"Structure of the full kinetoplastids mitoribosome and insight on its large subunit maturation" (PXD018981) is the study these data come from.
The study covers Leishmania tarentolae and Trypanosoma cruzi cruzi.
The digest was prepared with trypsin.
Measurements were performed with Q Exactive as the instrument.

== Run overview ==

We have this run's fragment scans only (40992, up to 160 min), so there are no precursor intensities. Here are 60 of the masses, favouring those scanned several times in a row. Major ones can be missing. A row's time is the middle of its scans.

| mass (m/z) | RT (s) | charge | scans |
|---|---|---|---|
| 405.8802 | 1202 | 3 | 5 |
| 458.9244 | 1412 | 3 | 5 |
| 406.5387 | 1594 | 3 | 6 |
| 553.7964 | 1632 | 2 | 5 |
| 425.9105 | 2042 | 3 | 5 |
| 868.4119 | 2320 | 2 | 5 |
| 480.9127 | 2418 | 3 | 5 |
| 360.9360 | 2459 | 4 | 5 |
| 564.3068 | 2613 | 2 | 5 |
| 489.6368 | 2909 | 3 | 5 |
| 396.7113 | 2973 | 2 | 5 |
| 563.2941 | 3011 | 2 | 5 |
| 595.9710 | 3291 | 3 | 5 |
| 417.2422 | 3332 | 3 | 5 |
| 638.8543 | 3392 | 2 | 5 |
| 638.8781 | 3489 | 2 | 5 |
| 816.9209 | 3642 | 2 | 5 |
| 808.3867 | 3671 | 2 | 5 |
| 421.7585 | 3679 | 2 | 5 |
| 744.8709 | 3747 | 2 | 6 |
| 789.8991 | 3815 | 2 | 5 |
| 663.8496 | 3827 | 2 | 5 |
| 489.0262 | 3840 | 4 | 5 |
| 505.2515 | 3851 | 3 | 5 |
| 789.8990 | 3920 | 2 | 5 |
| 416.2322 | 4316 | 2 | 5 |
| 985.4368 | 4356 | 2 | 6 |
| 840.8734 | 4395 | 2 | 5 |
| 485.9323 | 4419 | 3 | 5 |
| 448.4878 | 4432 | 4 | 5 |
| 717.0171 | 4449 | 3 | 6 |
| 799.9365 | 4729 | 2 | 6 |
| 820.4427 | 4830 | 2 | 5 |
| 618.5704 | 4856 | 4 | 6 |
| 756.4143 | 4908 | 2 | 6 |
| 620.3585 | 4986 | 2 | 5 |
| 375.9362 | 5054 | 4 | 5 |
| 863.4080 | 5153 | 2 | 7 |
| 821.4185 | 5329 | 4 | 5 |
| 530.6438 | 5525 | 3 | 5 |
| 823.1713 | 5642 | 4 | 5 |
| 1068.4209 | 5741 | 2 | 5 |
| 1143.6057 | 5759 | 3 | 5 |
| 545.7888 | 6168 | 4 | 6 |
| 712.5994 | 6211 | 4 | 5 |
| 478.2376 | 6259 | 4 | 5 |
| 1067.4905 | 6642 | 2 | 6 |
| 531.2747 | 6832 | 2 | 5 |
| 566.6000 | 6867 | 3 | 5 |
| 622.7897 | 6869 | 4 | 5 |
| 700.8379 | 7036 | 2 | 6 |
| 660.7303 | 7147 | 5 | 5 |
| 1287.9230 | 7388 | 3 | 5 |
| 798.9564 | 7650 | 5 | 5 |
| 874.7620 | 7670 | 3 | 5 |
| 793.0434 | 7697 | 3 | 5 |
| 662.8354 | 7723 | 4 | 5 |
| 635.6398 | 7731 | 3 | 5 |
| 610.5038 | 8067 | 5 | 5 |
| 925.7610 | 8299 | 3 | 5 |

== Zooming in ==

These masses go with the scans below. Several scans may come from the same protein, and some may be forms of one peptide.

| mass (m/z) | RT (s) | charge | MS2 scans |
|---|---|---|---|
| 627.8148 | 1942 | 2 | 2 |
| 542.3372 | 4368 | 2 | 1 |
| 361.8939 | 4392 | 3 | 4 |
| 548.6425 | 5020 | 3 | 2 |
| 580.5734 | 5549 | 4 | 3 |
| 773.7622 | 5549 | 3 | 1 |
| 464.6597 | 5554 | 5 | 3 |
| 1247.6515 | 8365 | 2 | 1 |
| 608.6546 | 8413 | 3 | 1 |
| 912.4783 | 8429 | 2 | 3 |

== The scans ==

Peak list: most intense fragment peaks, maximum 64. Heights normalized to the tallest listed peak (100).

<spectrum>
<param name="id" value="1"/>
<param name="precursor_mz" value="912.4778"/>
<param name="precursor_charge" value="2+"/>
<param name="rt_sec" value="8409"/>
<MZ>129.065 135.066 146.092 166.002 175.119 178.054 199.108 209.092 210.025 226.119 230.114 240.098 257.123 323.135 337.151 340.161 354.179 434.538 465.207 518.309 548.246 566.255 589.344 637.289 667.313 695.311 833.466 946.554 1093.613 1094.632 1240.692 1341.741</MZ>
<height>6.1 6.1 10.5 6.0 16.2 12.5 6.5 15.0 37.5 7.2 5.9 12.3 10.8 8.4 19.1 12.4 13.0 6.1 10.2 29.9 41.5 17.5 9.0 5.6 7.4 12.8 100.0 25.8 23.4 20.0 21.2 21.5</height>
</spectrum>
Ranked matches:
  EPQQTFFLPFAPFVR	near certain, 99%
Assignments:
175.119,y1
199.108,a2
209.092,b2-H2O
226.119,int(PQ)
230.114,int(QT)
257.123,int(QQ)
337.151,b3-H2O
354.179,int(PQQ)
465.207,b4-H2O
518.309,y4
566.255,b5-H2O
589.344,y5
833.466,y7
946.554,y8
1093.613,y9
1240.692,y10
1341.741,y11

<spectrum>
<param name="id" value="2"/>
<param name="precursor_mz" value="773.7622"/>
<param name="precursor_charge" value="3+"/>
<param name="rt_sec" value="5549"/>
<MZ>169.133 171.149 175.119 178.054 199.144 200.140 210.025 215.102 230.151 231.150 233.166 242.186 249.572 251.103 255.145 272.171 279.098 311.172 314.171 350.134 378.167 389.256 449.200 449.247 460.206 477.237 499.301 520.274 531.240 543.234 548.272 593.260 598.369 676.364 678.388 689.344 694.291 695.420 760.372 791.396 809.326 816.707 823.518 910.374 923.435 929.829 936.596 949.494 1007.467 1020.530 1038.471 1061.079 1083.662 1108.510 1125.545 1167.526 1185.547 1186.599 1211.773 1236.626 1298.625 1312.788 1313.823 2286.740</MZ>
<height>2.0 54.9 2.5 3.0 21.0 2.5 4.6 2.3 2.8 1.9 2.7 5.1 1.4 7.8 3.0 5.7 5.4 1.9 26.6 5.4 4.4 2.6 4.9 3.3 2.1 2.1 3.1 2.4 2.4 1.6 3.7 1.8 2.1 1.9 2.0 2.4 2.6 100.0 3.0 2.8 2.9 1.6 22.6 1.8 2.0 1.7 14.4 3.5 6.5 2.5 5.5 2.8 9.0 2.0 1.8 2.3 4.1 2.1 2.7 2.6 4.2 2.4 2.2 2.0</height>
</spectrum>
Ranked matches:
  VVDYAKDTDTKFLKPVNIPR	near certain, 99%
Assignments:
171.149,a2
175.119,y1
199.144,b2
200.140,int(AK)
215.102,int(VD)
230.151,int(TK)
242.186,int(LK)
251.103,int(DY-CO)
255.145,y2-NH3
272.171,y2
279.098,int(DY)
311.172,int(PVN)
314.171,b3
350.134,int(DYA)
378.167,int(VDY)
389.256,int(KFL)
460.206,int(KDTD)
477.237,b4
499.301,y4
520.274,a5
548.272,b5
598.369,y5
676.364,b6
678.388,y6-NH3
695.420,y6
791.396,b7
823.518,y7
936.596,y8
1007.467,b9
1061.079,y18 2+
1083.662,y9
1108.510,b10
1211.773,y10
1236.626,b11
1312.788,y11

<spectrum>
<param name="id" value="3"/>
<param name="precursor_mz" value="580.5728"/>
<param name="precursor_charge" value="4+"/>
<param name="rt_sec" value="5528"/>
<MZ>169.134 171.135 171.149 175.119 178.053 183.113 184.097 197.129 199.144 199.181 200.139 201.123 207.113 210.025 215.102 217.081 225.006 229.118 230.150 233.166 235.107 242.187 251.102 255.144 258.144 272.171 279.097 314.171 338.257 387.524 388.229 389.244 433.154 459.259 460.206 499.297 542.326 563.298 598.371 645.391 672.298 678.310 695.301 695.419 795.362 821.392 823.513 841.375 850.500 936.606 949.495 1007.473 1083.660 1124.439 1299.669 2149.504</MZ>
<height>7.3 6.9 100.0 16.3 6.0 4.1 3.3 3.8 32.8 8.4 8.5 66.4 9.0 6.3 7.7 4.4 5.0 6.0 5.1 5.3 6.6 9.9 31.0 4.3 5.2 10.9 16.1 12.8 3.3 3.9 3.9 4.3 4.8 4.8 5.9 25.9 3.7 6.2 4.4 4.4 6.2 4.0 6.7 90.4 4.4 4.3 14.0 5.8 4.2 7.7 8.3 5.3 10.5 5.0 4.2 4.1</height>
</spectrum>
Same neutral mass as scan 2, in a different charge state and at about the same time. The peaks in common include scan 2's y1, y2, y4, y5, y6, y7, y8 and y9.
Ranked matches:
  VVDYAKDTDTKFLKPVNIPR	near certain, 99%
Assignments:
169.134,int(PV-CO)
171.149,a2
175.119,y1
197.129,int(PV)
199.144,b2
200.139,int(AK)
207.113,int(YA-CO)
215.102,int(VD)
217.081,int(DT)
230.150,int(TK)
235.107,int(YA)
242.187,int(LK)
251.102,int(DY-CO)
255.144,y2-NH3
272.171,y2
279.097,int(DY)
314.171,b3
433.154,int(DTDT)
460.206,int(KDTD)
499.297,y4
598.371,y5
695.419,y6
823.513,y7
936.606,y8
1007.473,b9
1083.660,y9

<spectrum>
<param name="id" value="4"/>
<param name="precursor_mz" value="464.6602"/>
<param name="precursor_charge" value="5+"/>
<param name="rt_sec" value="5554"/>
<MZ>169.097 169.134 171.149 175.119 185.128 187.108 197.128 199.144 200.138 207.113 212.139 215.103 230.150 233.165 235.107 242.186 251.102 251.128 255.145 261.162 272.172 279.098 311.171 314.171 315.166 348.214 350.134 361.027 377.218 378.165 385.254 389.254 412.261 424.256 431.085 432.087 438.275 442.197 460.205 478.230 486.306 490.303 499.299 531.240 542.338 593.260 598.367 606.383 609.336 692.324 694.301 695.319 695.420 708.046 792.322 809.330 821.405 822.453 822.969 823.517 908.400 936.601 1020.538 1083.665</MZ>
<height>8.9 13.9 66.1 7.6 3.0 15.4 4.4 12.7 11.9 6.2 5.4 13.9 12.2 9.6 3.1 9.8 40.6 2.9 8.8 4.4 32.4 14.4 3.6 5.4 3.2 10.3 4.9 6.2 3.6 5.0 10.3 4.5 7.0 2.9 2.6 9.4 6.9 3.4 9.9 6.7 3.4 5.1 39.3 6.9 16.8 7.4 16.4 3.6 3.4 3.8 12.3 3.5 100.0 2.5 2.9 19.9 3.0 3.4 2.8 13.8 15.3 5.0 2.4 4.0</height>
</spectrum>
Same neutral mass as scan 2, at another charge and at about the same time. Shared peaks include scan 2's y1, y2, y4, y5, y6, y7, y8 and y9.
Ranked matches:
  VVDYAKDTDTKFLKPVNIPR	near certain, 99%
Assignments:
169.134,int(PV-CO)
171.149,a2
175.119,y1
187.108,int(VD-CO)
197.128,int(PV)
199.144,b2
200.138,int(AK)
207.113,int(YA-CO)
212.139,int(TK-H2O)
215.103,int(VD)
230.150,int(TK)
233.165,int(FL-CO)
235.107,int(YA)
242.186,int(LK)
251.102,int(DY-CO)
255.145,y2-NH3
261.162,int(FL)
272.172,y2
279.098,int(DY)
311.171,int(PVN)
314.171,b3
315.166,int(AKD)
348.214,y6 2+
350.134,int(DYA)
377.218,int(TKF)
378.165,int(VDY)
385.254,y3
389.254,int(KFL)
412.261,y7 2+
424.256,int(PVNI)
438.275,y11 3+
460.205,int(KDTD)
478.230,int(DYAK)
486.306,int(FLKP)
490.303,int(TKFL)
499.299,y4
542.338,y9 2+
598.367,y5
606.383,y10 2+
695.420,y6
822.453,y14 2+
823.517,y7
936.601,y8
1083.665,y9

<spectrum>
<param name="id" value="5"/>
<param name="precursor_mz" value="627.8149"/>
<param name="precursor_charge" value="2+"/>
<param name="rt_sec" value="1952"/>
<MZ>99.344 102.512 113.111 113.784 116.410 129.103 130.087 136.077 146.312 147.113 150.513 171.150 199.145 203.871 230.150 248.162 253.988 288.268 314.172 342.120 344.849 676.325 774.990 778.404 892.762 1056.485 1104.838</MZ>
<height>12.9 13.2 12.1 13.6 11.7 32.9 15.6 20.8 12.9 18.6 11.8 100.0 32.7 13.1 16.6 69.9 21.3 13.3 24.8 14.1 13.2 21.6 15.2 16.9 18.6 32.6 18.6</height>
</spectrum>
Ranked matches:
  VVDYAKDTDTK	near certain, 99%
Assignments:
129.103,y1-H2O
130.087,y1-NH3
136.077,immonium Y
147.113,y1
171.150,a2
199.145,b2
230.150,y2-H2O
248.162,y2
314.172,b3
778.404,y7
1056.485,y9

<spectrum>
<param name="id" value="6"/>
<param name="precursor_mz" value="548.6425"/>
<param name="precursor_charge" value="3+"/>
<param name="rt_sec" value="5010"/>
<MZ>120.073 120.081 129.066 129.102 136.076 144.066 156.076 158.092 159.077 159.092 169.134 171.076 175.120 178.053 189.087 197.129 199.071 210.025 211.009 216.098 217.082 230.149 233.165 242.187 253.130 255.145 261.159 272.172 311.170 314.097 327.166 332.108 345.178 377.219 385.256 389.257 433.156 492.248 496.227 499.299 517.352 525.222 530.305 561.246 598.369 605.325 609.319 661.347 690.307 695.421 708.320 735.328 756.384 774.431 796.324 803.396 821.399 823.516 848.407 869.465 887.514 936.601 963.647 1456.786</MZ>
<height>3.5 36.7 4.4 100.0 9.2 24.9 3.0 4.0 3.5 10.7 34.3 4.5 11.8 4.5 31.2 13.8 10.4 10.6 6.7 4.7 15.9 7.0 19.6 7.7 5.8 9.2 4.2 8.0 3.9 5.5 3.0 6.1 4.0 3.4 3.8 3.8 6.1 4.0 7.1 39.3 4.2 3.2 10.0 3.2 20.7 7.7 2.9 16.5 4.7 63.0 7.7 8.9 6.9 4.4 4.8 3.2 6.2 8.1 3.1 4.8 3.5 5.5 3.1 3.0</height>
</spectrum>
Against scan 3, the neutral mass is about 675.36 Da lighter. Recurring here: scan 3's y1, y2, y4, y5, y6, y7 and y8. Shifted by that mass: scan 3's b9 to 332.108 (b3 here).
Ranked matches:
  DTDTKFLKPVNIPR	near certain, 99%
Assignments:
120.081,immonium F
158.092,y1-NH3
169.134,int(PV-CO)
175.120,y1
189.087,a2
197.129,int(PV)
199.071,b2-H2O
217.082,b2
230.149,int(TK)
242.187,int(LK)
255.145,y2-NH3
272.172,y2
311.170,int(PVN)
314.097,b3-H2O
327.166,int(DTK-H2O)
332.108,b3
345.178,int(DTK)
377.219,int(TKF)
385.256,y3
389.257,int(KFL)
433.156,b4
492.248,int(DTKF)
499.299,y4
517.352,int(KFLK)
561.246,b5
598.369,y5
690.307,b6-H2O
695.421,y6
708.320,b6
803.396,b7-H2O
821.399,b7
823.516,y7
936.601,y8
Likely also present: FISRHDLIMQQVR/3 at m/z 548.30, with b2 261.159, y4 530.305, y5 661.347, b6 756.384, y6 774.431, b7 869.465, y7 887.514

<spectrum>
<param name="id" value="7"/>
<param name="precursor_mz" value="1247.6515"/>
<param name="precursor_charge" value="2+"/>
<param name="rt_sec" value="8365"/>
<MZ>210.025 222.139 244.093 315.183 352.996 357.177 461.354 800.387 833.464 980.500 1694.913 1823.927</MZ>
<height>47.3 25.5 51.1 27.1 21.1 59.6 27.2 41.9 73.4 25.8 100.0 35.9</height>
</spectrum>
Ranked matches:
  ENIWKEPQQTFFLPFAPFVR	very likely, 90%
Assignments:
244.093,b2
315.183,int(WK)
357.177,b3
800.387,b6
833.464,y7
980.500,b16-NH3 2+
1694.913,y14
1823.927,y15

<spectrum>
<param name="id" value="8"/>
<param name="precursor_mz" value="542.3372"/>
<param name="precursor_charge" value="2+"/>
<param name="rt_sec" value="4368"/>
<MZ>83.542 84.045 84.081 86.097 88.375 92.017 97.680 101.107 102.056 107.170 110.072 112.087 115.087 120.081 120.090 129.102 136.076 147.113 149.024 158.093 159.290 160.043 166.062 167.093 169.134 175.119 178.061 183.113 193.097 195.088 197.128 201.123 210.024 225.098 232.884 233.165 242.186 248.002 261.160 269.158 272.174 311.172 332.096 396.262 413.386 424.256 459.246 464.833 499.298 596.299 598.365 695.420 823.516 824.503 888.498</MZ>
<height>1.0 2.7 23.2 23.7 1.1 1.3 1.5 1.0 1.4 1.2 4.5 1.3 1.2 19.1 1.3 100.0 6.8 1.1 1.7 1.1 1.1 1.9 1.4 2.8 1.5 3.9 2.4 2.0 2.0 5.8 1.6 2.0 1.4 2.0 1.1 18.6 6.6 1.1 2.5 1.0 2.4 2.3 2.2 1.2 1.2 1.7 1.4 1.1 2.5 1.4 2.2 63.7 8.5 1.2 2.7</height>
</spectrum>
Relative to scan 6, this peptide measures about 560.25 Da lighter. Shared peaks include that scan's y1, y2, y4, y5, y6 and y7. Moved by the same mass: that scan's b7 to 261.160 (b2 here).
Ranked matches:
  FLKPVNIPR	near certain, 99%
Assignments:
84.081,immonium K-NH3
86.097,immonium L/I
101.107,immonium K
112.087,immonium R-NH3
120.081,immonium F
158.093,y1-NH3
169.134,int(PV-CO)
175.119,y1
197.128,int(PV)
233.165,a2
242.186,int(LK)
261.160,b2
272.174,y2
311.172,int(PVN)
424.256,int(PVNI)
499.298,y4
598.365,y5
695.420,y6
823.516,y7

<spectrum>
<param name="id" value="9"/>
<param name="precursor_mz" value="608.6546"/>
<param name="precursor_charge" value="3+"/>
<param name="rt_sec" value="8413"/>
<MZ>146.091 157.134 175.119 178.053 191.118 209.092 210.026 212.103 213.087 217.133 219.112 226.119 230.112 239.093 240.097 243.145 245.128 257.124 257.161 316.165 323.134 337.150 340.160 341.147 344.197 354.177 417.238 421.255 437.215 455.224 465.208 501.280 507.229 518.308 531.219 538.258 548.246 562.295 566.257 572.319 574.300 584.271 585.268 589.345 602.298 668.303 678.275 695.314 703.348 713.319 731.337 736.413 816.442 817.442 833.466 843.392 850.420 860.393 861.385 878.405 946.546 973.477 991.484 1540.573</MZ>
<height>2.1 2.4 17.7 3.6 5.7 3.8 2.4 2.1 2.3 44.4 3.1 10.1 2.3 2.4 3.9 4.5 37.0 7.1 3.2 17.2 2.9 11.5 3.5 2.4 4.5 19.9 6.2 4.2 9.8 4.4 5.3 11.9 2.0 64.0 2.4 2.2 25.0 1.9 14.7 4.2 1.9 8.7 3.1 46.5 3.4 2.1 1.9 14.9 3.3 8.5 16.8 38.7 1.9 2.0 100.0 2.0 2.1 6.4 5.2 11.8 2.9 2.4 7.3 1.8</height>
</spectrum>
Same neutral mass as scan 1, in a different charge state and at about the same time. The peaks in common include that scan's y1, y4, y5, y7 and y8.
Ranked matches:
  EPQQTFFLPFAPFVR	near certain, 99%
Assignments:
175.119,y1
191.118,int(FA-CO)
209.092,b2-H2O
212.103,int(QT-H2O)
217.133,int(PF-CO)
219.112,int(FA)
226.119,int(PQ)
230.112,int(QT)
245.128,int(PF)
257.124,int(QQ)
257.161,y2-NH3
316.165,int(PFA)
337.150,b3-H2O
344.197,int(PFV)
354.177,int(PQQ)
417.238,y7 2+
421.255,y3
455.224,int(PQQT)
465.208,b4-H2O
501.280,y4-NH3
518.308,y4
566.257,b5-H2O
572.319,y5-NH3
584.271,b5
589.345,y5
713.319,b6-H2O
731.337,b6
736.413,y6
816.442,y7-NH3
817.442,y7-NH3 isotope
833.466,y7
860.393,b7-H2O
861.385,b7-NH3
878.405,b7
946.546,y8
973.477,b8-H2O
991.484,b8

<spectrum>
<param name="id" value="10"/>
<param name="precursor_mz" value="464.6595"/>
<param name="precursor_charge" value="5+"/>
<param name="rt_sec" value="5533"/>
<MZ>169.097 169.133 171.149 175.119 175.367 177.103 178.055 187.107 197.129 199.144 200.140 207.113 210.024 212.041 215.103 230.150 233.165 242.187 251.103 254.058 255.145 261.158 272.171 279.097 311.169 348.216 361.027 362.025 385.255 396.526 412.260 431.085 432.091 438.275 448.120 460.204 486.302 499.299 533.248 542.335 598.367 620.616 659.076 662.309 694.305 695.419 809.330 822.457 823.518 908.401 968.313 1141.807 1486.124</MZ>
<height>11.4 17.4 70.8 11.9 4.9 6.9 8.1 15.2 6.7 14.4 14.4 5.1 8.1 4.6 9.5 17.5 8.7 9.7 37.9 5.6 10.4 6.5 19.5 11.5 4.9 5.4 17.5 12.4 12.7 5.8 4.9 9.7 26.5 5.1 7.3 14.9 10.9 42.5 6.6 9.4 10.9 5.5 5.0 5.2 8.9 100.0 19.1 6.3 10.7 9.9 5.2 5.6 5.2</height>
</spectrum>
Same neutral mass as scan 3, at another charge and at about the same time. The peaks in common include that scan's b2, y1, y2, y4, y5, y6 and y7.
Ranked matches:
  VVDYAKDTDTKFLKPVNIPR	near certain, 99%
Assignments:
169.133,int(PV-CO)
171.149,a2
175.119,y1
187.107,int(VD-CO)
197.129,int(PV)
199.144,b2
200.140,int(AK)
215.103,int(VD)
230.150,int(TK)
233.165,int(FL-CO)
242.187,int(LK)
251.103,int(DY-CO)
255.145,y2-NH3
261.158,int(FL)
272.171,y2
279.097,int(DY)
311.169,int(PVN)
348.216,y6 2+
385.255,y3
412.260,y7 2+
438.275,y11 3+
460.204,int(KDTD)
499.299,y4
542.335,y9 2+
598.367,y5
695.419,y6
822.457,y14 2+
823.518,y7

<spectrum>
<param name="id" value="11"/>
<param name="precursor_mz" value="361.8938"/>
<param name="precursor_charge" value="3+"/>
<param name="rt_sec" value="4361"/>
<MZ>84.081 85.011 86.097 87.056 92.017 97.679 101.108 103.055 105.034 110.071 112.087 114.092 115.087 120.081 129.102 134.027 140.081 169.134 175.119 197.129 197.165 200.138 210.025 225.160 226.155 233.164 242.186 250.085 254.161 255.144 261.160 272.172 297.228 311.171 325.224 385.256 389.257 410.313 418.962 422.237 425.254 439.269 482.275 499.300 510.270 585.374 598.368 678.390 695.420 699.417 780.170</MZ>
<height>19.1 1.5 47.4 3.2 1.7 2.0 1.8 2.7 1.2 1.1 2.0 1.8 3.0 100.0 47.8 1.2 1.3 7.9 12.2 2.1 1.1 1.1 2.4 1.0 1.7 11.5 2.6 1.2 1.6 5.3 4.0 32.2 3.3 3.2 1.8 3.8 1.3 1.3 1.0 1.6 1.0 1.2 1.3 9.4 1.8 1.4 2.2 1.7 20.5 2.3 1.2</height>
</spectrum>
Same neutral mass as scan 8, in a different charge state and at about the same time. Recurring here: that scan's b2, y1, y2, y4, y5 and y6.
Ranked matches:
  FLKPVNIPR	near certain, 99%
Assignments:
84.081,immonium K-NH3
86.097,immonium L/I
87.056,immonium N
101.108,immonium K
112.087,immonium R-NH3
120.081,immonium F
169.134,int(PV-CO)
175.119,y1
197.129,int(PV)
226.155,int(KP)
233.164,a2
242.186,int(LK)
254.161,y2-H2O
255.144,y2-NH3
261.160,b2
272.172,y2
311.171,int(PVN)
325.224,int(KPV)
385.256,y3
389.257,b3
439.269,int(KPVN)
482.275,y4-NH3
499.300,y4
585.374,b5
598.368,y5
678.390,y6-NH3
695.420,y6
699.417,b6

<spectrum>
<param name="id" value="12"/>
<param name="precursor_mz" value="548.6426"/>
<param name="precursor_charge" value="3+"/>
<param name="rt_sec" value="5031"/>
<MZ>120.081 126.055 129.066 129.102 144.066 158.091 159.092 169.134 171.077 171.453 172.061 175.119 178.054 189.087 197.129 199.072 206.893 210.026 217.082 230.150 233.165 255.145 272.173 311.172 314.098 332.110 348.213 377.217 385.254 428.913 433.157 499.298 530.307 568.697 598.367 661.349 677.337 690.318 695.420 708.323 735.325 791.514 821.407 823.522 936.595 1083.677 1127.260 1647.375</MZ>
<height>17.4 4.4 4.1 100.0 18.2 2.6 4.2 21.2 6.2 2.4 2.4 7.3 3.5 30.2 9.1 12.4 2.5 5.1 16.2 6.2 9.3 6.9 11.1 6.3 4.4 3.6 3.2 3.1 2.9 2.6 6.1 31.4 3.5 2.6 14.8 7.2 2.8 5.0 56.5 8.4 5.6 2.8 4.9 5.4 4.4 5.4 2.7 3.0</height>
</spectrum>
The same precursor as scan 6 and at about the same time. The peaks in common include scan 6's y1, y2, y3, y4, y5, y6, y7 and y8.
Ranked matches:
  DTDTKFLKPVNIPR	near certain, 99%
Assignments:
120.081,immonium F
158.091,y1-NH3
169.134,int(PV-CO)
175.119,y1
189.087,a2
197.129,int(PV)
199.072,b2-H2O
217.082,b2
230.150,int(TK)
255.145,y2-NH3
272.173,y2
311.172,int(PVN)
314.098,b3-H2O
332.110,b3
348.213,y6 2+
377.217,int(TKF)
385.254,y3
433.157,b4
499.298,y4
598.367,y5
690.318,b6-H2O
695.420,y6
708.323,b6
821.407,b7
823.522,y7
936.595,y8
1083.677,y9

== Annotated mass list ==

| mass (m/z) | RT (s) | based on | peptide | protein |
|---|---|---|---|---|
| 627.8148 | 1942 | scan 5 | VVDYAKDTDTK | Uncharacterized protein (A0A640KQZ2) |
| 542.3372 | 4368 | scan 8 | FLKPVNIPR | Uncharacterized protein (A0A640KQZ2) |
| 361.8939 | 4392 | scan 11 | FLKPVNIPR | Uncharacterized protein (A0A640KQZ2) |
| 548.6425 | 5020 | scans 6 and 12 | DTDTKFLKPVNIPR | Uncharacterized protein (A0A640KQZ2) |
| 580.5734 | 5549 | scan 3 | VVDYAKDTDTKFLKPVNIPR | Uncharacterized protein (A0A640KQZ2) |
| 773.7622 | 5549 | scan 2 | VVDYAKDTDTKFLKPVNIPR | Uncharacterized protein (A0A640KQZ2) |
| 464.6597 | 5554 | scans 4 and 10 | VVDYAKDTDTKFLKPVNIPR | Uncharacterized protein (A0A640KQZ2) |
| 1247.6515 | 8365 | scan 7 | ENIWKEPQQTFFLPFAPFVR | Uncharacterized protein (A0A640KQZ2) |
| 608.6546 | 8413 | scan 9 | EPQQTFFLPFAPFVR | Uncharacterized protein (A0A640KQZ2) |
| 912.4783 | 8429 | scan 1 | EPQQTFFLPFAPFVR | Uncharacterized protein (A0A640KQZ2) |

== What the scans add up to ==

- Scans 1, 2, 3, 4, 5, 6, 7, 8, 9, 10, 11 and 12: 6 peptides of Uncharacterized protein (LtaPh_3307500, A0A640KQZ2). These scans cover residues 160-199 of its 216 residues.